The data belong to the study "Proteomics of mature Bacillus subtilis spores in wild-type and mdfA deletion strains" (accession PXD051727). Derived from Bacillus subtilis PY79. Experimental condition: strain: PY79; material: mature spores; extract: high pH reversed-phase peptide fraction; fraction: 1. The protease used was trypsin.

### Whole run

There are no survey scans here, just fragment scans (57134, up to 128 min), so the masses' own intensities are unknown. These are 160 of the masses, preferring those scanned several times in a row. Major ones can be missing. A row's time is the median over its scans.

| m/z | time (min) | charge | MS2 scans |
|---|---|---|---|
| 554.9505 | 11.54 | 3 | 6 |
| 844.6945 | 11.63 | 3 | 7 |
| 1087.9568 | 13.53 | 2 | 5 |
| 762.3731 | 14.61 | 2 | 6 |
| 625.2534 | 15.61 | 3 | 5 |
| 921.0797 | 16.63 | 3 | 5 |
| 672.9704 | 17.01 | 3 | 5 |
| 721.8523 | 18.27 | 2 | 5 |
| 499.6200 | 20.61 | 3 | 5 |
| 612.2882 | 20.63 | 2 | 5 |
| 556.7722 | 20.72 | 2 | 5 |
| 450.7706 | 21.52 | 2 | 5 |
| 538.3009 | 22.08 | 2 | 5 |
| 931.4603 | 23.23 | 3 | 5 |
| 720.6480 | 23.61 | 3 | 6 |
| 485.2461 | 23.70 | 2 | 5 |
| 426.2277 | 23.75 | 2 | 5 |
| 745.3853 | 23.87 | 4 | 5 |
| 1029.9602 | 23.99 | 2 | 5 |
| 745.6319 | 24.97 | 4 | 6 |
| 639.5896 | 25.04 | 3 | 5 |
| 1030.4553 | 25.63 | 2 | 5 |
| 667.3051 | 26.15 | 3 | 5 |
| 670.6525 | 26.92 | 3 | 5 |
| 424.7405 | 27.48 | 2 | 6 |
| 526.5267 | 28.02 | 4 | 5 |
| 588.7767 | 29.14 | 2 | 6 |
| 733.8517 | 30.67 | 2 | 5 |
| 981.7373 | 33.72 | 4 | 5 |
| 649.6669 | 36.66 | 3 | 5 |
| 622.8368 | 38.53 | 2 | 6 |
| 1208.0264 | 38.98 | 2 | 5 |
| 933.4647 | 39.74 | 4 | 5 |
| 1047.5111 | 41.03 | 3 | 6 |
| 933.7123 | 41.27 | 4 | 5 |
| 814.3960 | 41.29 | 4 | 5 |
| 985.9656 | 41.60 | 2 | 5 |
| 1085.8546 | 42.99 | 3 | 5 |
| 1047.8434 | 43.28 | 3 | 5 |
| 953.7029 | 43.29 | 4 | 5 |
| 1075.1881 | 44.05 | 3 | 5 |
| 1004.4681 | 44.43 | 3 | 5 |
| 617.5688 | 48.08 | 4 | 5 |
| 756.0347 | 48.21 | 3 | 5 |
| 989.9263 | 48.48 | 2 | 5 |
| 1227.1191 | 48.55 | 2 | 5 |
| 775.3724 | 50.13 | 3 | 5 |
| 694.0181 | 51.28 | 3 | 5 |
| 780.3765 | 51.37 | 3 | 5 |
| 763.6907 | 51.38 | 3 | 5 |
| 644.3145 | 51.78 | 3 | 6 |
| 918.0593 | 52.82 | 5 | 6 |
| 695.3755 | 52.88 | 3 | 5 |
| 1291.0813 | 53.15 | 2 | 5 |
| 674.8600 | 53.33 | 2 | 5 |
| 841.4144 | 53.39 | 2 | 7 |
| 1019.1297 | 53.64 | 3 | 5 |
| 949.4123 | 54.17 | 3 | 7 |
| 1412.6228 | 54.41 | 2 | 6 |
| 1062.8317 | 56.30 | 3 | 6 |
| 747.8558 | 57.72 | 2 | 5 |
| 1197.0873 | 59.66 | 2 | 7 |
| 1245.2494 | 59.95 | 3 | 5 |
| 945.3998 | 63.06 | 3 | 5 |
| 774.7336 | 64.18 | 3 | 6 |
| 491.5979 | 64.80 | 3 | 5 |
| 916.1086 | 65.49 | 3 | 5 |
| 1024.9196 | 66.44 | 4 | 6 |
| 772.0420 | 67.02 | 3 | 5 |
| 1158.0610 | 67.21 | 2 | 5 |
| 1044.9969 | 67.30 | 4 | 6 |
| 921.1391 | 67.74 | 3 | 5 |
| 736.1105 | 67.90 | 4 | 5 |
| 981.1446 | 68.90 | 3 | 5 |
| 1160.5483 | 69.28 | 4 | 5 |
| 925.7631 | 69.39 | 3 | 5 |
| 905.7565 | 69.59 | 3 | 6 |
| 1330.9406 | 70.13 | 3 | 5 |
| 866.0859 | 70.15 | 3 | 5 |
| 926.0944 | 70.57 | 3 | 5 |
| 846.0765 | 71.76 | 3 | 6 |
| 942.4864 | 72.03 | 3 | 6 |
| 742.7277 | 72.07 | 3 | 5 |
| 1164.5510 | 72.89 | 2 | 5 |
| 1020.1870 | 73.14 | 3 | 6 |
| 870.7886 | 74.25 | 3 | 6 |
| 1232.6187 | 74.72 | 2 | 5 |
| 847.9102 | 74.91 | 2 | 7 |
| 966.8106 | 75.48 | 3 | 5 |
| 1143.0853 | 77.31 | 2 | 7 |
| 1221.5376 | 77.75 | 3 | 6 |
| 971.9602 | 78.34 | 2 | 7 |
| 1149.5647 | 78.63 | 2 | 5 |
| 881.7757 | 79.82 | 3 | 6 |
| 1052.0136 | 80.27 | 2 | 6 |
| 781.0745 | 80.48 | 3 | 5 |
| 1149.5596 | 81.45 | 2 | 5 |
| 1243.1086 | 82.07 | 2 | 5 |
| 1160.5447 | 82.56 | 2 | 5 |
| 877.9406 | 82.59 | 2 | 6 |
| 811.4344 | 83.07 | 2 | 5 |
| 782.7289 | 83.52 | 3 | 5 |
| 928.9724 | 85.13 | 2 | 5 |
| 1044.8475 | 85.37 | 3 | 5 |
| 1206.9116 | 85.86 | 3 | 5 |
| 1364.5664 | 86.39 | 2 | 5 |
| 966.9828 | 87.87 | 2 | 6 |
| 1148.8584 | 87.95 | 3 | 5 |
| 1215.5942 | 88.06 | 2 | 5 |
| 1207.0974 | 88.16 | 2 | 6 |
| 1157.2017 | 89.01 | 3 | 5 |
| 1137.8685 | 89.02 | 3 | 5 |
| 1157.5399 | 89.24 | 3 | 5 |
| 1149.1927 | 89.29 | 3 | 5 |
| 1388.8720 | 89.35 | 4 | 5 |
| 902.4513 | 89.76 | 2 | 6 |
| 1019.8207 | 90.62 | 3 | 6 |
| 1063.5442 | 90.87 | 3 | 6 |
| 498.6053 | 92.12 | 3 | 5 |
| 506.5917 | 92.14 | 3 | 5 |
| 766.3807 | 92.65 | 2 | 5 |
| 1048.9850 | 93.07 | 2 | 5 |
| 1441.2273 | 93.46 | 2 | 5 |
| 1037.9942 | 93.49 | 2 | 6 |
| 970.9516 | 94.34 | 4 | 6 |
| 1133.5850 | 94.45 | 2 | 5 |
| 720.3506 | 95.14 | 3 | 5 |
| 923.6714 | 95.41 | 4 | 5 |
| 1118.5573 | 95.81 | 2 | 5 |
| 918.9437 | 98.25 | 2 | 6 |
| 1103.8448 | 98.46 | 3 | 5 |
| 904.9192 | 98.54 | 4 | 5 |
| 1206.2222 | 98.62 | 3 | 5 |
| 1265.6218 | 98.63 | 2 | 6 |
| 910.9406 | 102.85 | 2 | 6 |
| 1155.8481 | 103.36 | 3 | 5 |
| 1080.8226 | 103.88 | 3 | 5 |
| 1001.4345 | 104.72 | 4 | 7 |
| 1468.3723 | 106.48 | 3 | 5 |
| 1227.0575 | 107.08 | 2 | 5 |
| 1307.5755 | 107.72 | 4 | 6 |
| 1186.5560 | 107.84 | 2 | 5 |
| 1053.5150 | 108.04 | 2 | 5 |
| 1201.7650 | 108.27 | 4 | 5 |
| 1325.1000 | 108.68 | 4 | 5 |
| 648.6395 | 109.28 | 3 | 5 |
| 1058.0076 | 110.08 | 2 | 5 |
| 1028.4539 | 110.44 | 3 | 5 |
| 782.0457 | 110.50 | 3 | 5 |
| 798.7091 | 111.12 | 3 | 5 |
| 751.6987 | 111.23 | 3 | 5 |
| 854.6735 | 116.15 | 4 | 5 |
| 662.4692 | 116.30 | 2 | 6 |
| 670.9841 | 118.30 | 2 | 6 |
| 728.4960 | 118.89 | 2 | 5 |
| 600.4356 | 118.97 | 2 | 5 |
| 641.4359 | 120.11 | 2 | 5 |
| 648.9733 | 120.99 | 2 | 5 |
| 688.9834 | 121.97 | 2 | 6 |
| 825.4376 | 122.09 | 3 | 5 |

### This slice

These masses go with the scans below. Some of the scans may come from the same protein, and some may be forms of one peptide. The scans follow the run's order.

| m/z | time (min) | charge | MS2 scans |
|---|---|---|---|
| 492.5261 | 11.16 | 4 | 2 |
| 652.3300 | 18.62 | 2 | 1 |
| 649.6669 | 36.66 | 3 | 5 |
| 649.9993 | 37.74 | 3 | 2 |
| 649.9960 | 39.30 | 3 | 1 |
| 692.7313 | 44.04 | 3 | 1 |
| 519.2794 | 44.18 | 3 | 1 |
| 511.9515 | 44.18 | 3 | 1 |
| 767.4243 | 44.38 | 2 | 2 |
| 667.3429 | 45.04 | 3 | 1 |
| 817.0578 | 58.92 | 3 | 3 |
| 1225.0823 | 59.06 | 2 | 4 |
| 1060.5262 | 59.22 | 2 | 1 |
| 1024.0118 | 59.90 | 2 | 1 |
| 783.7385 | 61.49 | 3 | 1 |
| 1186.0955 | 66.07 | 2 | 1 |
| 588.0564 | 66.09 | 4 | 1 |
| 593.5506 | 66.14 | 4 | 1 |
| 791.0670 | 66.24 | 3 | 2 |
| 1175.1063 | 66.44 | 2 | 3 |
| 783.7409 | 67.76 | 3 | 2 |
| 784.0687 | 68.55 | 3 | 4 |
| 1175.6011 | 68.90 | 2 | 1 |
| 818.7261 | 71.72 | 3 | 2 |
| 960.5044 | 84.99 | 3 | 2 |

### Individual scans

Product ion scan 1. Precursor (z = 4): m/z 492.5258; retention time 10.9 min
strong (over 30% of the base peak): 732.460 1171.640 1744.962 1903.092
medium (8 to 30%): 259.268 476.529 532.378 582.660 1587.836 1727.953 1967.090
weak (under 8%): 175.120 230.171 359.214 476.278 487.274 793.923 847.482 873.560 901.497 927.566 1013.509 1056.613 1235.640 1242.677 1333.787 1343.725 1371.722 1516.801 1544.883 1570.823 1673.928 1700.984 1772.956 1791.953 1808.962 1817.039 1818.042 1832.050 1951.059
Call: [+229.1629]-EQM[+15.9949]K[+229.1629]EDAEK[+229.1629]R
Match probability: 99%
Source protein: Trigger factor (tig, P80698)
Explained peaks: 175.120 y1, 532.378 y2, 732.460 y4, 847.482 y5, 1333.787 y7, 359.214 b1, 487.274 b2, 1235.640 b6, 1544.883 y9-64, 927.566 b4-64, 1056.613 b5-64, 1171.640 b6-64, 1242.677 b7-64, 1371.722 b8-64, 476.529 precursor-64^4+, 1967.090 precursor, 230.171 intact tag

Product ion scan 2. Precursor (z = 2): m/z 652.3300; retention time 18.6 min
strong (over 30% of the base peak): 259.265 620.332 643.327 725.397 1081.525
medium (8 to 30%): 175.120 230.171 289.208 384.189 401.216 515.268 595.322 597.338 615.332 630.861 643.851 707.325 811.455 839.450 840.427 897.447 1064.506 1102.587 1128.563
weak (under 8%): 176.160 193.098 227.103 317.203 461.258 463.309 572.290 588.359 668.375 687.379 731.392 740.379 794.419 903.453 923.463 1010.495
Call: [+229.1629]-SM[+15.9949]DGAPVPER
Match probability: 99%
Source protein: 8-amino-7-oxononanoate synthase 2 (bioF, P53556)
Explained peaks: 175.120 y1, 401.216 y3, 597.338 y5, 668.375 y6, 725.397 y7, 840.427 y8, 317.203 b1, 707.325 b5, 903.453 b7, 384.189 y3-17, 923.463 y9-64, 515.268 b3-64, 572.290 b4-64, 740.379 b6-64, 839.450 b7-64, 289.208 a1, 620.332 precursor-64^2+, 643.327 precursor-18^2+, 230.171 intact tag

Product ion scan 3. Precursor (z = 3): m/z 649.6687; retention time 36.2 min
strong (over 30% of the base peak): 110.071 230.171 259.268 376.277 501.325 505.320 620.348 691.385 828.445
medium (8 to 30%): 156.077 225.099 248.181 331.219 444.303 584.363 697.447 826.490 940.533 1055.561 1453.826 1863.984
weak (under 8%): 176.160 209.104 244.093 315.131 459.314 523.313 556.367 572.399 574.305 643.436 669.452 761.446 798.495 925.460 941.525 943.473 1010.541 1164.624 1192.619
Call: [+229.1629]-TLGM[+15.9949]IENN[+0.9840]HADEK[+229.1629]
Match probability: 85%
Close rivals: [+229.1629]-TLGM[+15.9949]IEN[+0.9840]NHADEK[+229.1629] - 10%
These differ only in where the modification sits.
Source protein: Probable inactive metalloprotease YmfF (ymfF, O31764)
Explained peaks, taking the likeliest candidate: 376.277 y1, 505.320 y2, 620.348 y3, 691.385 y4, 828.445 y5, 943.473 y6, 331.219 b1, 444.303 b2, 501.325 b3, 761.446 b5, 925.460 y6-18, 584.363 b4-64, 697.447 b5-64, 826.490 b6-64, 940.533 b7-64, 1055.561 b8-64, 1192.619 b9-64, 209.104 int(HA), 244.093 int(EN), 110.071 H immonium, 230.171 intact tag

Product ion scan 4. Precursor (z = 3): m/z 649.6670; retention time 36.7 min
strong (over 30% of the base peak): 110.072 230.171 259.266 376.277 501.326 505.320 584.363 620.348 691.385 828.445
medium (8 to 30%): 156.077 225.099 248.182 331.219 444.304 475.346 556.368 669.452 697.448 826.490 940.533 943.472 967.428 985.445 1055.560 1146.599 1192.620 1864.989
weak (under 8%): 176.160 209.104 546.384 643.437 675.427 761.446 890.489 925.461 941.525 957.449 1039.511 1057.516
The same precursor as scan 3. The peaks in common include that scan's b3, b5, y1, y2, y3, y4, y5 and y6.
Call: [+229.1629]-TLGM[+15.9949]IENN[+0.9840]HADEK[+229.1629]
Match probability: 90%
Close rivals: [+229.1629]-TLGM[+15.9949]IEN[+0.9840]NHADEK[+229.1629] - 10%
These differ only in where the modification sits.
Source protein: Probable inactive metalloprotease YmfF (ymfF, O31764)
Explained peaks, taking the likeliest candidate: 376.277 y1, 505.320 y2, 620.348 y3, 691.385 y4, 828.445 y5, 943.472 y6, 1057.516 y7, 331.219 b1, 444.304 b2, 501.326 b3, 761.446 b5, 890.489 b6, 925.461 y6-18, 1039.511 y7-18, 584.363 b4-64, 697.448 b5-64, 826.490 b6-64, 940.533 b7-64, 1055.560 b8-64, 1192.620 b9-64, 209.104 int(HA), 110.072 H immonium, 230.171 intact tag

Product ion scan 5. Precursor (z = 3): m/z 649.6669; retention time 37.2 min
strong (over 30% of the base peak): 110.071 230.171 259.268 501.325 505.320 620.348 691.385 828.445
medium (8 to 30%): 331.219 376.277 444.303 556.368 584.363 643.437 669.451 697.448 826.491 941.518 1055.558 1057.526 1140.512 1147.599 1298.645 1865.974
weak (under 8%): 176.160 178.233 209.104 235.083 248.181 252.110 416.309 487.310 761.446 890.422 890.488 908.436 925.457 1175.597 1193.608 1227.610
Same precursor as scan 4. Shared peaks include scan 4's b3, b5, b6, y1, y2, y3, y4 and y5.
Call: [+229.1629]-TLGM[+15.9949]IENN[+0.9840]HADEK[+229.1629]
Match probability: 50%
Close rivals: [+229.1629]-TLGM[+15.9949]IEN[+0.9840]NHADEK[+229.1629] - 45%
These differ only in where the modification sits.
Source protein: Probable inactive metalloprotease YmfF (ymfF, O31764)
Explained peaks, taking the likeliest candidate: 376.277 y1, 505.320 y2, 620.348 y3, 691.385 y4, 828.445 y5, 331.219 b1, 444.303 b2, 501.325 b3, 761.446 b5, 890.488 b6, 487.310 y2-18, 925.457 y6-18, 584.363 b4-64, 697.448 b5-64, 826.491 b6-64, 1055.558 b8-64, 416.309 a2, 209.104 int(HA), 110.071 H immonium, 230.171 intact tag

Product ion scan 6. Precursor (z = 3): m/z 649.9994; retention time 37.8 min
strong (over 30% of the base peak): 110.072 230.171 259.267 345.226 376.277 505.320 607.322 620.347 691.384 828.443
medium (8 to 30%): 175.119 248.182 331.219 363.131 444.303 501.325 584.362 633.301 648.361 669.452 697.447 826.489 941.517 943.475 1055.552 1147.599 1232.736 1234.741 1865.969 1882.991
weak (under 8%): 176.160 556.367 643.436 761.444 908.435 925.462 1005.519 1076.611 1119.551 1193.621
Call: [+229.1629]-TLGM[+15.9949]IEN[+0.9840]NHADEK[+229.1629] isolated at M+1
Match probability: 70%
Close rivals: [+229.1629]-TLGM[+15.9949]IENN[+0.9840]HADEK[+229.1629] isolated at M+1 - 20%; something unlisted - 10%
Source protein: Probable inactive metalloprotease YmfF (ymfF, O31764)
Explained peaks, taking the likeliest candidate: 376.277 y1, 505.320 y2, 620.347 y3, 691.384 y4, 828.443 y5, 331.219 b1, 444.303 b2, 501.325 b3, 648.361 b4, 761.444 b5, 1005.519 b7, 1119.551 b8, 925.462 y6-17, 584.362 b4-64, 697.447 b5-64, 826.489 b6-64, 941.517 b7-64, 110.072 H immonium, 230.171 intact tag

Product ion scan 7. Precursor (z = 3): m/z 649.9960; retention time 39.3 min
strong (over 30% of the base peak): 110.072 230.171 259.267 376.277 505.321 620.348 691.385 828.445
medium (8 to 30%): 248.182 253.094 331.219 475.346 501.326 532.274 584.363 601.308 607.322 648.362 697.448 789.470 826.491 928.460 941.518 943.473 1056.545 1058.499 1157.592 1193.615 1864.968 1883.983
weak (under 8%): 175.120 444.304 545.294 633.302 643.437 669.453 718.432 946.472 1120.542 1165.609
Compared with scan 3, this peptide measures about 0.98 Da heavier. Shared peaks include that scan's b2, b3, y1, y2, y3, y4, y5 and y6.
Call: [+229.1629]-TLGM[+15.9949]IEN[+0.9840]N[+0.9840]HADEK[+229.1629]
Match probability: 99%
Source protein: Probable inactive metalloprotease YmfF (ymfF, O31764)
Explained peaks: 376.277 y1, 505.321 y2, 620.348 y3, 691.385 y4, 828.445 y5, 943.473 y6, 1058.499 y7, 331.219 b1, 444.304 b2, 501.326 b3, 648.362 b4, 1120.542 b8, 584.363 b4-64, 697.448 b5-64, 826.491 b6-64, 941.518 b7-64, 1056.545 b8-64, 253.094 int(N[+0.9840]H), 110.072 H immonium, 230.171 intact tag

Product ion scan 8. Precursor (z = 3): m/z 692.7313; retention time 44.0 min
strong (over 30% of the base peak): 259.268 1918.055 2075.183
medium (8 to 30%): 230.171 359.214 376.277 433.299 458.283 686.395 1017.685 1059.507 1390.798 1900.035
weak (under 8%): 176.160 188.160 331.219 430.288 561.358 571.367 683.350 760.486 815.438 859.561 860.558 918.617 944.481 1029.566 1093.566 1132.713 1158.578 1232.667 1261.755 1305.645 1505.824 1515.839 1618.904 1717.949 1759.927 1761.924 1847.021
Call: [+229.1629]-EVIDEEDVK[+229.1629]QGK[+229.1629]
Match probability: 99%
Source protein: Probable inactive metalloprotease YmfF (ymfF, O31764)
Explained peaks: 376.277 y1, 433.299 y2, 561.358 y3, 918.617 y4, 1017.685 y5, 1132.713 y6, 1261.755 y7, 1390.798 y8, 1505.824 y9, 1618.904 y10, 359.214 b1, 458.283 b2, 571.367 b3, 686.395 b4, 815.438 b5, 944.481 b6, 1059.507 b7, 1158.578 b8, 1515.839 b9, 331.219 a1, 430.288 a2, 230.171 intact tag

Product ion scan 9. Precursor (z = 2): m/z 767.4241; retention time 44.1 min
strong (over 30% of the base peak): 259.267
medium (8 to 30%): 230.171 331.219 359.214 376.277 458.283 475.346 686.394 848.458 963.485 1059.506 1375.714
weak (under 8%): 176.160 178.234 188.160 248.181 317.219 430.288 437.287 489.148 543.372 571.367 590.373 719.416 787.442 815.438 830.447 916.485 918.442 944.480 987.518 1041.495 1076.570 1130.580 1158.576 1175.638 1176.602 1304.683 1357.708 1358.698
Against scan 8, the neutral mass is about 542.34 Da lighter. Recurring here: scan 8's b2, b3, b4, b5, b6, b7, b8 and y1. Moved by the same mass: scan 8's y5 to 475.346 (y2 here), y6 to 590.373 (y3 here), y7 to 719.416 (y4 here), y8 to 848.458 (y5 here), y9 to 963.485 (y6 here).
Call: [+229.1629]-EVIDEEDVK[+229.1629]
Match probability: 99%
Source protein: Probable inactive metalloprotease YmfF (ymfF, O31764)
Explained peaks: 376.277 y1, 475.346 y2, 590.373 y3, 719.416 y4, 848.458 y5, 963.485 y6, 1076.570 y7, 1175.638 y8, 359.214 b1, 458.283 b2, 571.367 b3, 686.394 b4, 815.438 b5, 944.480 b6, 1059.506 b7, 1158.576 b8, 830.447 y5-18, 1041.495 b7-18, 331.219 a1, 430.288 a2, 543.372 a3, 787.442 a5, 916.485 a6, 1130.580 a8, 489.148 int(DEED), 230.171 intact tag

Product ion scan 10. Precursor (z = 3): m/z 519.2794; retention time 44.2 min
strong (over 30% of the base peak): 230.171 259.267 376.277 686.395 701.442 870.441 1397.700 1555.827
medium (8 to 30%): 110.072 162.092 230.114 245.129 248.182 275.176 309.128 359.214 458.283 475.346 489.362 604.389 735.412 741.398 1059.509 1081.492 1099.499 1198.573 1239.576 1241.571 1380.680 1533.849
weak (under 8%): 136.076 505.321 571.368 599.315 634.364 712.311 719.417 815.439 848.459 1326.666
Against scan 9, this peptide measures about 21.98 Da heavier. Shared peaks include that scan's b1, b2, b3, b4, b5, y1 and y2. Moved by the same mass: that scan's b7 to 1081.492, y4 to 741.398, y5 to 870.441.
Call: [+229.1629]-EVIDEEDVK[+229.1629] plus a sodium ion in place of a proton (+21.982 Da), site not determined
Match probability: 90%
Source protein: Probable inactive metalloprotease YmfF (ymfF, O31764)
Explained peaks: 376.277 y1, 475.346 y2, 741.398 y4, 870.441 y5, 599.315 y8^2+, 359.214 b1, 458.283 b2, 571.368 b3, 686.395 b4, 815.439 b5, 1081.492 b7, 1555.827 precursor, 230.171 intact tag

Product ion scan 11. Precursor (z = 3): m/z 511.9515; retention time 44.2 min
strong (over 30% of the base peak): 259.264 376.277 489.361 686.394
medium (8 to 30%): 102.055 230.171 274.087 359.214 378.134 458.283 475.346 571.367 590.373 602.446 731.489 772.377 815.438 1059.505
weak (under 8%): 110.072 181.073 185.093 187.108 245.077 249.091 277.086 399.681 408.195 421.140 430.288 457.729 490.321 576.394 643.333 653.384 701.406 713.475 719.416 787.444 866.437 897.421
Same neutral mass as scan 9, in a different charge state and at about the same time. Shared peaks include that scan's b3, b4, b5, b7, y1, y2, y3 and y4.
Call: [+229.1629]-EVIDEEDVK[+229.1629]
Match probability: 99%
Source protein: Probable inactive metalloprotease YmfF (ymfF, O31764)
Explained peaks: 376.277 y1, 475.346 y2, 590.373 y3, 719.416 y4, 359.214 b1, 458.283 b2, 571.367 b3, 686.394 b4, 815.438 b5, 1059.505 b7, 701.406 y4-18, 430.288 a2, 787.444 a5, 245.077 int(DE), 102.055 E immonium, 230.171 intact tag

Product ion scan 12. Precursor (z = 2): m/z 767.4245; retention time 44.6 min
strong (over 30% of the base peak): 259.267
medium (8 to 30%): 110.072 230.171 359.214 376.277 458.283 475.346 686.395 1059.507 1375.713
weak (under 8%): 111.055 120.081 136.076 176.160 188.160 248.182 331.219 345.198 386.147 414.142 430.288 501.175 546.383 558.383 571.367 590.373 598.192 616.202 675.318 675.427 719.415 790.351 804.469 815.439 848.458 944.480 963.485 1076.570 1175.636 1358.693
Same precursor as scan 9. The peaks in common include that scan's y1, y2, y3, y4, y5, y6, y7 and y8.
Call: [+229.1629]-EVIDEEDVK[+229.1629]
Match probability: 99%
Source protein: Probable inactive metalloprotease YmfF (ymfF, O31764)
Explained peaks: 376.277 y1, 475.346 y2, 590.373 y3, 719.415 y4, 848.458 y5, 963.485 y6, 1076.570 y7, 1175.636 y8, 359.214 b1, 458.283 b2, 571.367 b3, 686.395 b4, 815.439 b5, 944.480 b6, 1059.507 b7, 331.219 a1, 430.288 a2, 230.171 intact tag

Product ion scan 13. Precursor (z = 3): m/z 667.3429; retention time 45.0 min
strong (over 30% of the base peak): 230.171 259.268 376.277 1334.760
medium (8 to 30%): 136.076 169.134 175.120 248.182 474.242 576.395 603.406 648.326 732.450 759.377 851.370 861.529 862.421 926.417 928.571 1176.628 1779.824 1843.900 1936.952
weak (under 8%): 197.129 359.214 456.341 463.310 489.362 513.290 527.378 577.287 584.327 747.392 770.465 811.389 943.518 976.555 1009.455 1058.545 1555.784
Call: [+229.1629]-M[+15.9949]AEAYNM[+15.9949]PVENIK[+229.1629]
Match probability: 99%
Source protein: Trigger factor (tig, P80698)
Explained peaks: 376.277 y1, 489.362 y2, 603.406 y3, 732.450 y4, 928.571 y6, 577.287 b3, 648.326 b4, 811.389 b5, 513.290 b3-64, 584.327 b4-64, 747.392 b5-64, 136.076 Y immonium, 230.171 intact tag

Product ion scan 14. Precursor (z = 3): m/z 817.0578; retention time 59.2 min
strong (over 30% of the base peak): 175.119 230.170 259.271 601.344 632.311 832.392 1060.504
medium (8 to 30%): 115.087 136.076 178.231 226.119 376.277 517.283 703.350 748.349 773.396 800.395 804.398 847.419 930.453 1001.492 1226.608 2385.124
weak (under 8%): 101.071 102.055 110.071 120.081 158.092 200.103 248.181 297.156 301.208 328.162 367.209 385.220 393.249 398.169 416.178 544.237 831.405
Call: [+229.1629]-ASEN[+0.9840]AEIDVPQAM[+15.9949]VDTELDR
Match probability: 90%
Source protein: Trigger factor (tig, P80698)
Explained peaks: 175.119 y1, 748.349 y6, 847.419 y7, 301.208 b1, 517.283 b3, 632.311 b4, 703.350 b5, 832.392 b6, 1060.504 b8, 158.092 y1-17, 385.220 y3-18, 930.453 y8-64, 1001.492 y9-64, 1226.608 y11-64, 800.395 y14-18^2+, 804.398 a6, 297.156 int(PQA), 101.071 Q immonium, 102.055 E immonium, 230.170 intact tag

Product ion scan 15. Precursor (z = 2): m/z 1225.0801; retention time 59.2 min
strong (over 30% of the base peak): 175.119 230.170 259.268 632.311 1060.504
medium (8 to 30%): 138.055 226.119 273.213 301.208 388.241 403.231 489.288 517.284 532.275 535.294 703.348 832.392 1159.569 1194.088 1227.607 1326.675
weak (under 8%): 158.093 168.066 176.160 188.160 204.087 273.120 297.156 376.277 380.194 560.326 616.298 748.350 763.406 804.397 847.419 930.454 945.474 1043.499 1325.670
The same neutral mass as scan 14, in a different charge state and at about the same time. Recurring here: scan 14's b3, b4, b5, b6, b8, y1, y6 and y7.
Call: [+229.1629]-ASEN[+0.9840]AEIDVPQAM[+15.9949]VDTELDR
Match probability: 98%
Source protein: Trigger factor (tig, P80698)
Explained peaks: 175.119 y1, 403.231 y3, 532.275 y4, 748.350 y6, 847.419 y7, 301.208 b1, 388.241 b2, 517.284 b3, 632.311 b4, 703.348 b5, 832.392 b6, 945.474 b7, 1060.504 b8, 1159.569 b9, 158.093 y1-17, 273.120 y2-17, 616.298 y5-17, 930.454 y8-64, 1325.670 y12-64, 273.213 a1, 489.288 a3, 804.397 a6, 226.119 int(PQ), 297.156 int(PQA), 230.170 intact tag

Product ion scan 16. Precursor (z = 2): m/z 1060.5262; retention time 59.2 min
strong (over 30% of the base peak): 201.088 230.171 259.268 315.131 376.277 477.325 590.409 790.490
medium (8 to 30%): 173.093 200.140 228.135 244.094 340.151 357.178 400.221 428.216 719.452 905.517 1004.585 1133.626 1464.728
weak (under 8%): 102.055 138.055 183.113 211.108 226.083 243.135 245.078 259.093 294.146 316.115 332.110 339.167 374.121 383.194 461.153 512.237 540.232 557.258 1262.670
Call: AENLEVSDEEVDAELTK[+229.1629]
Match probability: 99%
Source protein: Trigger factor (tig, P80698)
Explained peaks: 376.277 y1, 477.325 y2, 590.409 y3, 719.452 y4, 790.490 y5, 905.517 y6, 1004.585 y7, 1133.626 y8, 1262.670 y9, 1464.728 y11, 201.088 b2, 315.131 b3, 428.216 b4, 557.258 b5, 540.232 b5-17, 173.093 a2, 400.221 a4, 200.140 int(NL-28), 226.083 int(EN-18), 228.135 int(NL), 243.135 int(LE), 244.094 int(EN), 245.078 int(DE), 259.093 int(EE), 316.115 int(DAE), 332.110 int(SDE), 339.167 int(ENL-18), 357.178 int(ENL), 374.121 int(DEE), 461.153 int(SDEE), 102.055 E immonium, 230.171 intact tag

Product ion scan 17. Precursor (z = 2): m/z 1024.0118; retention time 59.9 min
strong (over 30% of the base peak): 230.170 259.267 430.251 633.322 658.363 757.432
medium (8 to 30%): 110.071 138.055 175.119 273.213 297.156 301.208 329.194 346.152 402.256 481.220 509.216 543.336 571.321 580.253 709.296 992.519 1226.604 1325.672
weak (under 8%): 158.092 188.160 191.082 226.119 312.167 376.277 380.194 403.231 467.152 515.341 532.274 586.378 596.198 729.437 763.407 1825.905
Against scan 15, this peptide measures about 402.14 Da lighter. Shared peaks include scan 15's b1, y1, y3 and y4. Shifted by that mass: scan 15's b6 to 430.251 (b2 here), b7 to 543.336 (b3 here), b8 to 658.363 (b4 here), b9 to 757.432 (b5 here).
Call: [+229.1629]-AEIDVPQAM[+15.9949]VDTELDR
Match probability: 98%
Source protein: Trigger factor (tig, P80698)
Explained peaks: 175.119 y1, 403.231 y3, 532.274 y4, 633.322 y5, 301.208 b1, 430.251 b2, 543.336 b3, 658.363 b4, 757.432 b5, 158.092 y1-17, 1226.604 y11-64, 1325.672 y12-64, 273.213 a1, 402.256 a2, 515.341 a3, 729.437 a5, 226.119 int(PQ), 297.156 int(PQA), 230.170 intact tag

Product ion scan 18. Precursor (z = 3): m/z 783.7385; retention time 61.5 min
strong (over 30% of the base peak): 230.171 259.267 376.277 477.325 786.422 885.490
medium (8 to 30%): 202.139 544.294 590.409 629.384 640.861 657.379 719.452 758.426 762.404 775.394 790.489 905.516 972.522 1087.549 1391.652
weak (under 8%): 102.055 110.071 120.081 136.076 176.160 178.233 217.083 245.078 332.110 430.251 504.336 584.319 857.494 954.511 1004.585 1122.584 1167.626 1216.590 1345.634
Compared with scan 16, this peptide measures about 229.16 Da heavier. The peaks in common include scan 16's y1, y2, y3, y4, y5, y6 and y7. Moved by the same mass: that scan's b2 to 430.251, b3 to 544.294, b4 to 657.379, b5 to 786.422.
Call: [+229.1629]-AENLEVSDEEVDAELTK[+229.1629]
Match probability: 99%
Source protein: Trigger factor (tig, P80698)
Explained peaks: 376.277 y1, 477.325 y2, 590.409 y3, 719.452 y4, 790.489 y5, 905.516 y6, 1004.585 y7, 430.251 b2, 544.294 b3, 657.379 b4, 786.422 b5, 885.490 b6, 972.522 b7, 1087.549 b8, 1216.590 b9, 1345.634 b10, 954.511 b7-18, 629.384 a4, 758.426 a5, 857.494 a6, 217.083 int(DE-28), 245.078 int(DE), 332.110 int(SDE), 102.055 E immonium, 230.171 intact tag

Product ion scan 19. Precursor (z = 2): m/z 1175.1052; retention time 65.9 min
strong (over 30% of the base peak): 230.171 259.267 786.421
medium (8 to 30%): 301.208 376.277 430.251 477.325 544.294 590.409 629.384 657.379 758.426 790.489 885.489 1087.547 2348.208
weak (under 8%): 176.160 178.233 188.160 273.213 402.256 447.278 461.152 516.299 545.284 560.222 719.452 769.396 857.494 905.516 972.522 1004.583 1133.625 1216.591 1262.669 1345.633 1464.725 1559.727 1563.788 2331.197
The same neutral mass as scan 18, at another charge, but 4 min later. Recurring here: scan 18's b10, y1, y2, y3, y4, y5, y6 and y7.
Call: [+229.1629]-AENLEVSDEEVDAELTK[+229.1629]
Match probability: 99%
Source protein: Trigger factor (tig, P80698)
Explained peaks: 376.277 y1, 477.325 y2, 590.409 y3, 719.452 y4, 790.489 y5, 905.516 y6, 1004.583 y7, 1133.625 y8, 1262.669 y9, 1464.725 y11, 1563.788 y12, 301.208 b1, 430.251 b2, 544.294 b3, 657.379 b4, 786.421 b5, 885.489 b6, 972.522 b7, 1087.547 b8, 1216.591 b9, 1345.633 b10, 1559.727 b12, 769.396 b5-17, 273.213 a1, 402.256 a2, 516.299 a3, 629.384 a4, 758.426 a5, 857.494 a6, 461.152 int(SDEE), 230.171 intact tag

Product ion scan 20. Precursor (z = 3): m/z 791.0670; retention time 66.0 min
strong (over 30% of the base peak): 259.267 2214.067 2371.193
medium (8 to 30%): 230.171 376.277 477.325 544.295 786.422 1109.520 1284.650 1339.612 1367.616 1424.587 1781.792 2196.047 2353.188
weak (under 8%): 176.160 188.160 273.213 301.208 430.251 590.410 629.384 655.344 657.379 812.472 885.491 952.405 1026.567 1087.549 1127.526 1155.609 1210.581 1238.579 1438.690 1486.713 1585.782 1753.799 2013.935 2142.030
Relative to scan 19, this peptide measures about 21.98 Da heavier. The peaks in common include that scan's b3, b4, b5, b6, b8, y1, y2 and y3. Moved by the same mass: that scan's b10 to 1367.616, y8 to 1155.609, y9 to 1284.650, y11 to 1486.713, y12 to 1585.782.
Call: [+229.1629]-AENLEVSDEEVDAELTK[+229.1629] plus a sodium ion in place of a proton (+21.982 Da), site not determined
Match probability: 90%
Source protein: Trigger factor (tig, P80698)
Explained peaks: 376.277 y1, 477.325 y2, 590.410 y3, 1155.609 y8, 1284.650 y9, 1486.713 y11, 1585.782 y12, 301.208 b1, 430.251 b2, 544.295 b3, 657.379 b4, 786.422 b5, 885.491 b6, 1087.549 b8, 1367.616 b10, 1781.792 b14, 273.213 a1, 629.384 a4, 1753.799 a14, 2371.193 precursor, 230.171 intact tag

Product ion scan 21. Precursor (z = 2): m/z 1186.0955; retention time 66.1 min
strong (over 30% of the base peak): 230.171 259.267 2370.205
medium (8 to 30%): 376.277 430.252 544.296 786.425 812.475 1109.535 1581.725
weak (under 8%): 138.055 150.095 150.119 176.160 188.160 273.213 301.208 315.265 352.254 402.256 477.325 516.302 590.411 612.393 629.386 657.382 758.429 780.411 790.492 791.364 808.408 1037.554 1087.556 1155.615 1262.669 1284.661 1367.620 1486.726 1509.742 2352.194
The same neutral mass as scan 20, in a different charge state and at about the same time. A modification may sit on another residue here, which would move the fragments between the two sites. Recurring here: that scan's b5, b8, y1, y2, y3, y8, y9 and y11.
Call: [+229.1629]-AENLEVSDEEVDAELTK[+229.1629] with a sodium ion in place of a proton (+21.982 Da); the site is not settled
Match probability: 90%
Source protein: Trigger factor (tig, P80698)
Explained peaks: 376.277 y1, 477.325 y2, 590.411 y3, 790.492 y5, 1155.615 y8, 1284.661 y9, 1486.726 y11, 301.208 b1, 430.252 b2, 544.296 b3, 657.382 b4, 786.425 b5, 1087.556 b8, 1581.725 b12, 273.213 a1, 402.256 a2, 516.302 a3, 629.386 a4, 758.429 a5, 230.171 intact tag

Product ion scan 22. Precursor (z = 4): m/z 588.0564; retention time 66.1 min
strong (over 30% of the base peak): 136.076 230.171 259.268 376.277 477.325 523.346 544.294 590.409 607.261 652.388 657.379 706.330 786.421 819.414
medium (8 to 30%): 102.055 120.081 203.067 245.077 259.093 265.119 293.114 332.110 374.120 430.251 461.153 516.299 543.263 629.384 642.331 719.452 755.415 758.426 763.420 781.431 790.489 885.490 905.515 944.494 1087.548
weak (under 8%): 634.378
Same neutral mass as scan 19, at another charge and at about the same time. The peaks in common include scan 19's b6, b8, y1, y2, y3, y4, y5 and y6.
Call: [+229.1629]-AENLEVSDEEVDAELTK[+229.1629]
Match probability: 99%
Source protein: Trigger factor (tig, P80698)
Explained peaks: 376.277 y1, 477.325 y2, 590.409 y3, 719.452 y4, 790.489 y5, 905.515 y6, 430.251 b2, 544.294 b3, 657.379 b4, 786.421 b5, 885.490 b6, 1087.548 b8, 516.299 a3, 629.384 a4, 758.426 a5, 203.067 int(SD), 245.077 int(DE), 259.093 int(EE), 332.110 int(SDE), 374.120 int(DEE), 461.153 int(SDEE), 102.055 E immonium, 230.171 intact tag
Likely co-fragmented peptide: [+229.1629]-M[+15.9949]DDVIYEEFK[+229.1629], charge 3, m/z 588.30; its peaks: 523.346 y2, 607.261 b3, 652.388 y3, 706.330 b4, 781.431 y4, 819.414 b5, 944.494 y5

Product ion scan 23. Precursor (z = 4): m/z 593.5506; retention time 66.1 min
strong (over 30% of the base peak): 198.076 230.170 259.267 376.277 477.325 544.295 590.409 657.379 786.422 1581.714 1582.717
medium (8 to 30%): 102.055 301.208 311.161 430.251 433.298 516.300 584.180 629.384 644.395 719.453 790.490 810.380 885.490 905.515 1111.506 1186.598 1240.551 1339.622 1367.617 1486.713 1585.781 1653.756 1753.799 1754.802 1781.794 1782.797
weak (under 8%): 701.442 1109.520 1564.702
The same neutral mass as scan 21, in a different charge state and at about the same time. A modification may sit on another residue here, which would move the fragments between the two sites. Recurring here: scan 21's b4, b5, b12, y1, y2, y3, y5 and y11.
Call: [+229.1629]-AENLEVSDEEVDAELTK[+229.1629] + a sodium ion in place of a proton (+21.982 Da) (site open)
Match probability: 90%
Source protein: Trigger factor (tig, P80698)
Explained peaks: 376.277 y1, 477.325 y2, 590.409 y3, 719.453 y4, 790.490 y5, 905.515 y6, 1486.713 y11, 1585.781 y12, 301.208 b1, 430.251 b2, 544.295 b3, 657.379 b4, 786.422 b5, 885.490 b6, 1367.617 b10, 1581.714 b12, 1781.794 b14, 701.442 y4-18, 516.300 a3, 629.384 a4, 1339.622 a10, 1753.799 a14, 102.055 E immonium, 230.170 intact tag, 1582.717 b12 isotope, 1754.802 a14 isotope, 1782.797 b14 isotope

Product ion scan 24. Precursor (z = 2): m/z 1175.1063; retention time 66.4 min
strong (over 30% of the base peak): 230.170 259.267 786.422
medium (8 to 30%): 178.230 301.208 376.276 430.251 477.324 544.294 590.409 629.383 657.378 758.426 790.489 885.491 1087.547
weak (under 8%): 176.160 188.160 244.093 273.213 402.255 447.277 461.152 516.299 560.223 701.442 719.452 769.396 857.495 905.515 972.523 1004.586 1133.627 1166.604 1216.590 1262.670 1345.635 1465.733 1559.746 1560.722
The same neutral mass as scan 22, at another charge and at about the same time. The peaks in common include that scan's b6, b8, y1, y2, y3, y4, y5 and y6.
Call: [+229.1629]-AENLEVSDEEVDAELTK[+229.1629]
Match probability: 99%
Source protein: Trigger factor (tig, P80698)
Explained peaks: 376.276 y1, 477.324 y2, 590.409 y3, 719.452 y4, 790.489 y5, 905.515 y6, 1004.586 y7, 1133.627 y8, 1262.670 y9, 301.208 b1, 430.251 b2, 544.294 b3, 657.378 b4, 786.422 b5, 885.491 b6, 972.523 b7, 1087.547 b8, 1216.590 b9, 1345.635 b10, 701.442 y4-18, 769.396 b5-17, 273.213 a1, 402.255 a2, 516.299 a3, 629.383 a4, 758.426 a5, 857.495 a6, 1166.604 precursor-17^2+, 244.093 int(EN), 461.152 int(SDEE), 230.170 intact tag

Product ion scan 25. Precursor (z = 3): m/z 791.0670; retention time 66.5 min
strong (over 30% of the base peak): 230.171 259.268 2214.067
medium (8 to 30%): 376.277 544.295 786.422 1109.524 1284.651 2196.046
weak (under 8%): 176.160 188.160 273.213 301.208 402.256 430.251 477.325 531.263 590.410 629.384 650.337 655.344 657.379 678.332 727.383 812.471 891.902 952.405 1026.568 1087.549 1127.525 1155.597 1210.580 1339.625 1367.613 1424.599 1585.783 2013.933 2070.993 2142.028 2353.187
Same neutral mass and time as scan 23, whose b2, b3, b4, b5, b10, y2, y3 and y12 recur. So this is probably the same peptide, although on its own this scan gives no match.
Call: not identified

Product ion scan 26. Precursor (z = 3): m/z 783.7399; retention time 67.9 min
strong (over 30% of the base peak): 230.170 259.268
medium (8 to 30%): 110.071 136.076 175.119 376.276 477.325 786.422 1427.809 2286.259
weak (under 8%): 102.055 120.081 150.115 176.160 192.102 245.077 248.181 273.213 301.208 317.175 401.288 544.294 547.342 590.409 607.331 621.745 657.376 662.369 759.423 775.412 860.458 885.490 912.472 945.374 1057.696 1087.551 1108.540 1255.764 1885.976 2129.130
The same neutral mass as scan 24, in a different charge state. Shared peaks include scan 24's b3, b4, b5, b6, b8, y1, y2 and y3.
Call: [+229.1629]-AENLEVSDEEVDAELTK[+229.1629]
Match probability: 99%
Source protein: Trigger factor (tig, P80698)
Explained peaks: 376.276 y1, 477.325 y2, 590.409 y3, 301.208 b1, 544.294 b3, 657.376 b4, 786.422 b5, 885.490 b6, 1087.551 b8, 273.213 a1, 102.055 E immonium, 230.170 intact tag

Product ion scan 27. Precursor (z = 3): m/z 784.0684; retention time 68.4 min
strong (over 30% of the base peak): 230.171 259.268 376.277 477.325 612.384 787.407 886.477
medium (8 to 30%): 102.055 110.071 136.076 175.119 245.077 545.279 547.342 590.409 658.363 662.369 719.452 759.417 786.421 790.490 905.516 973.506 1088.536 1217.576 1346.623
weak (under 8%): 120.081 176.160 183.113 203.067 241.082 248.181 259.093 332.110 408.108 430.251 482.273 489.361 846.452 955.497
Compared with scan 24, the neutral mass is about 0.99 Da heavier. Shared peaks include scan 24's b2, y1, y2, y3, y4, y5 and y6. Shifted by that mass: scan 24's b3 to 545.279, b4 to 658.363, b5 to 787.407, b6 to 886.477, b7 to 973.506.
Call: [+229.1629]-AEN[+0.9840]LEVSDEEVDAELTK[+229.1629]
Match probability: 99%
Source protein: Trigger factor (tig, P80698)
Explained peaks: 376.277 y1, 477.325 y2, 590.409 y3, 719.452 y4, 790.490 y5, 905.516 y6, 430.251 b2, 545.279 b3, 658.363 b4, 787.407 b5, 886.477 b6, 973.506 b7, 1088.536 b8, 1217.576 b9, 1346.623 b10, 955.497 b7-18, 203.067 int(SD), 241.082 int(EE-18), 245.077 int(EN[+0.9840]), 259.093 int(EE), 332.110 int(SDE), 102.055 E immonium, 230.171 intact tag

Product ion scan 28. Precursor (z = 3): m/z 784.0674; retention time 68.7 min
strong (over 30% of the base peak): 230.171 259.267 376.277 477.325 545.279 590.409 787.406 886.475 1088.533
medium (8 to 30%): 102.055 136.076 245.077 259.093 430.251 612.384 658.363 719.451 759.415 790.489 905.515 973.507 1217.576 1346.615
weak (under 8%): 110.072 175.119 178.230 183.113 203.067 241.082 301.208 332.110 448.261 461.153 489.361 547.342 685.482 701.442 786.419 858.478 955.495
Same precursor as scan 27 and at about the same time. Shared peaks include that scan's b9, b10, y1, y2, y3, y4, y5 and y6.
Call: [+229.1629]-AEN[+0.9840]LEVSDEEVDAELTK[+229.1629]
Match probability: 99%
Source protein: Trigger factor (tig, P80698)
Explained peaks: 376.277 y1, 477.325 y2, 590.409 y3, 719.451 y4, 790.489 y5, 905.515 y6, 301.208 b1, 430.251 b2, 545.279 b3, 658.363 b4, 787.406 b5, 886.475 b6, 973.507 b7, 1088.533 b8, 1217.576 b9, 1346.615 b10, 701.442 y4-18, 955.495 b7-18, 759.415 a5, 858.478 a6, 203.067 int(SD), 241.082 int(EE-18), 245.077 int(EN[+0.9840]), 259.093 int(EE), 332.110 int(SDE), 461.153 int(SDEE), 102.055 E immonium, 230.171 intact tag

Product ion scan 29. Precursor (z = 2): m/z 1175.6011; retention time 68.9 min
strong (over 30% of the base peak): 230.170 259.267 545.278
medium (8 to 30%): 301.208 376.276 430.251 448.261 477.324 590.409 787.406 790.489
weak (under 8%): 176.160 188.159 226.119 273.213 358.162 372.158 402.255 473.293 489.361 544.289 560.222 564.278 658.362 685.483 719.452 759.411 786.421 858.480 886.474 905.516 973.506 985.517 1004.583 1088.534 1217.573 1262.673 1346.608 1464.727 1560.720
Same neutral mass as scan 27, in a different charge state and at about the same time. The peaks in common include that scan's b9, b10, y1, y2, y3, y4, y5 and y6.
Call: [+229.1629]-AEN[+0.9840]LEVSDEEVDAELTK[+229.1629]
Match probability: 99%
Source protein: Trigger factor (tig, P80698)
Explained peaks: 376.276 y1, 477.324 y2, 590.409 y3, 719.452 y4, 790.489 y5, 905.516 y6, 1004.583 y7, 1262.673 y9, 1464.727 y11, 301.208 b1, 430.251 b2, 545.278 b3, 658.362 b4, 787.406 b5, 886.474 b6, 973.506 b7, 1088.534 b8, 1217.573 b9, 1346.608 b10, 1560.720 b12, 273.213 a1, 402.255 a2, 759.411 a5, 858.480 a6, 358.162 int(EN[+0.9840]L), 230.170 intact tag

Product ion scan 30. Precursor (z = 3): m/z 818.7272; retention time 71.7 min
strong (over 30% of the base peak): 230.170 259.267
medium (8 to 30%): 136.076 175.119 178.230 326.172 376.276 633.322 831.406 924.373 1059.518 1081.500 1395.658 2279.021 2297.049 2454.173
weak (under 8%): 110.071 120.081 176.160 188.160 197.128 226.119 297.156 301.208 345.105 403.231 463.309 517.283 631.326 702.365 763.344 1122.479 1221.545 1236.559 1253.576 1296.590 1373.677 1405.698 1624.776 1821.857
Relative to scan 14, this peptide measures about 5.01 Da heavier. Shared peaks include that scan's b1, b3 and y1.
Call: [+229.1629]-ASENAEIDVPQAMVDTELDR plus a sodium ion in place of a proton (+21.982 Da), site not determined
Match probability: 90%
Source protein: Trigger factor (tig, P80698)
Explained peaks: 175.119 y1, 403.231 y3, 633.322 y5, 1373.677 y12, 301.208 b1, 517.283 b3, 631.326 b4, 702.365 b5, 831.406 b6, 1081.500 b8, 1821.857 b15, 2454.173 precursor, 297.156 int(PQA), 230.170 intact tag

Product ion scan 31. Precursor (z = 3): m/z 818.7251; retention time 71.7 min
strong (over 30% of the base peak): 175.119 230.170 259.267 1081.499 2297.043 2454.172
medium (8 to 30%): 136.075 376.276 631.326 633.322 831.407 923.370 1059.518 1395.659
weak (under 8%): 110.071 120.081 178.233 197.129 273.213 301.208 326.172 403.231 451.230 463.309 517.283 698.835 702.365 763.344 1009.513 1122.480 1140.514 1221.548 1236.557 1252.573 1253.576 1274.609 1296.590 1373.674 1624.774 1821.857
The same precursor as scan 30 and at about the same time. The peaks in common include scan 30's b5, b6, b8, b15, y1, y3, y5 and y12.
Call: [+229.1629]-ASENAEIDVPQAMVDTELDR + a sodium ion in place of a proton (+21.982 Da) (site open)
Match probability: 90%
Source protein: Trigger factor (tig, P80698)
Explained peaks: 175.119 y1, 403.231 y3, 633.322 y5, 1274.609 y11, 1373.674 y12, 301.208 b1, 517.283 b3, 631.326 b4, 702.365 b5, 831.407 b6, 1081.499 b8, 1821.857 b15, 273.213 a1, 2454.172 precursor, 230.170 intact tag

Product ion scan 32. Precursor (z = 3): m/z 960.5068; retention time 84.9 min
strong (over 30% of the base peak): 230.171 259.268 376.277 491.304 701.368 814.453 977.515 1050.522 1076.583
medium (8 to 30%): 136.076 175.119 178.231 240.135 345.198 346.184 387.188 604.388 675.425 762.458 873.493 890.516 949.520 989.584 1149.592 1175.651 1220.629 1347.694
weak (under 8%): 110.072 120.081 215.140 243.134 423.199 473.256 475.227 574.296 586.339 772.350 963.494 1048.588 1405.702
Call: [+229.1629]-DQLDLYVVGDVDSNQVQSAIDK[+229.1629]
Match probability: 99%
Source protein: Probable inactive metalloprotease YmfF (ymfF, O31764)
Explained peaks: 376.277 y1, 491.304 y2, 604.388 y3, 675.425 y4, 762.458 y5, 890.516 y6, 989.584 y7, 345.198 b1, 473.256 b2, 586.339 b3, 701.368 b4, 814.453 b5, 977.515 b6, 1076.583 b7, 1175.651 b8, 1347.694 b10, 873.493 y6-17, 949.520 a6, 1048.588 a7, 387.188 int(SAID), 136.076 Y immonium, 230.171 intact tag

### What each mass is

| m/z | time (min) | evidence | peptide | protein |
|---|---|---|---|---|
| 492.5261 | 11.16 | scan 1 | [+229.1629]-EQM[+15.9949]K[+229.1629]EDAEK[+229.1629]R | tig |
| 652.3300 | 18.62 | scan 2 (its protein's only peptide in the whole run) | [+229.1629]-SM[+15.9949]DGAPVPER | bioF (rests on one peptide) |
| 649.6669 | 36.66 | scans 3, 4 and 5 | [+229.1629]-TLGM[+15.9949]IENN[+0.9840]HADEK[+229.1629] (site uncertain) | ymfF |
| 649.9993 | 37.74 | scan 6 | [+229.1629]-TLGM[+15.9949]IEN[+0.9840]NHADEK[+229.1629] isolated at M+1 (uncertain) | ymfF |
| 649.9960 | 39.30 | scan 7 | [+229.1629]-TLGM[+15.9949]IEN[+0.9840]N[+0.9840]HADEK[+229.1629] | ymfF |
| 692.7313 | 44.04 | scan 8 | [+229.1629]-EVIDEEDVK[+229.1629]QGK[+229.1629] | ymfF |
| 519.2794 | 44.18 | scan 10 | [+229.1629]-EVIDEEDVK[+229.1629] with a sodium ion in place of a proton (+21.982 Da); the site is not settled | ymfF |
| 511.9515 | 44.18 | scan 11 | [+229.1629]-EVIDEEDVK[+229.1629] | ymfF |
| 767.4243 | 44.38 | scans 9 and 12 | [+229.1629]-EVIDEEDVK[+229.1629] | ymfF |
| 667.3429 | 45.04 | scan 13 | [+229.1629]-M[+15.9949]AEAYNM[+15.9949]PVENIK[+229.1629] | tig |
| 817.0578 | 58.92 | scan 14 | [+229.1629]-ASEN[+0.9840]AEIDVPQAM[+15.9949]VDTELDR | tig |
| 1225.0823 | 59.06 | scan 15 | [+229.1629]-ASEN[+0.9840]AEIDVPQAM[+15.9949]VDTELDR | tig |
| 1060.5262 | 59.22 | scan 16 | AENLEVSDEEVDAELTK[+229.1629] | tig |
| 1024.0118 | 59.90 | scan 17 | [+229.1629]-AEIDVPQAM[+15.9949]VDTELDR | tig |
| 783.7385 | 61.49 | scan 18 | [+229.1629]-AENLEVSDEEVDAELTK[+229.1629] | tig |
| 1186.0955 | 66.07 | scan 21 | [+229.1629]-AENLEVSDEEVDAELTK[+229.1629] and a sodium ion in place of a proton (+21.982 Da), position not fixed by the fragments | tig |
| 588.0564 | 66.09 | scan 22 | [+229.1629]-AENLEVSDEEVDAELTK[+229.1629] | tig |
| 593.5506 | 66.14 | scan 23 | [+229.1629]-AENLEVSDEEVDAELTK[+229.1629] plus a sodium ion in place of a proton (+21.982 Da), site not determined | tig |
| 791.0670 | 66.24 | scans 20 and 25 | [+229.1629]-AENLEVSDEEVDAELTK[+229.1629] + a sodium ion in place of a proton (+21.982 Da) (site open) | tig |
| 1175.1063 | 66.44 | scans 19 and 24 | [+229.1629]-AENLEVSDEEVDAELTK[+229.1629] | tig |
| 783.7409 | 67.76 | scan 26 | [+229.1629]-AENLEVSDEEVDAELTK[+229.1629] | tig |
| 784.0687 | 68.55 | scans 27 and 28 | [+229.1629]-AEN[+0.9840]LEVSDEEVDAELTK[+229.1629] | tig |
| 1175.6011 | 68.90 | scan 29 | [+229.1629]-AEN[+0.9840]LEVSDEEVDAELTK[+229.1629] | tig |
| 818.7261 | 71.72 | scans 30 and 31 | [+229.1629]-ASENAEIDVPQAMVDTELDR with a sodium ion in place of a proton (+21.982 Da) (unlocalised) | tig |
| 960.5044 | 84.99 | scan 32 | [+229.1629]-DQLDLYVVGDVDSNQVQSAIDK[+229.1629] | ymfF |

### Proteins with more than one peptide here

- Scans 1, 13, 14, 15, 16, 17, 18, 19, 20, 21, 22, 23, 24, 26, 27, 28, 29, 30 and 31: 5 peptides of Trigger factor (tig, P80698). These scans cover residues 296-315, 347-356 and 369-398 of its 424 residues.
- Scans 3, 4, 5, 6, 7, 8, 9, 10, 11, 12 and 32: 4 peptides of Probable inactive metalloprotease YmfF (ymfF, O31764). These scans cover residues 201-222, 230-242 and 247-258 of its 426 residues.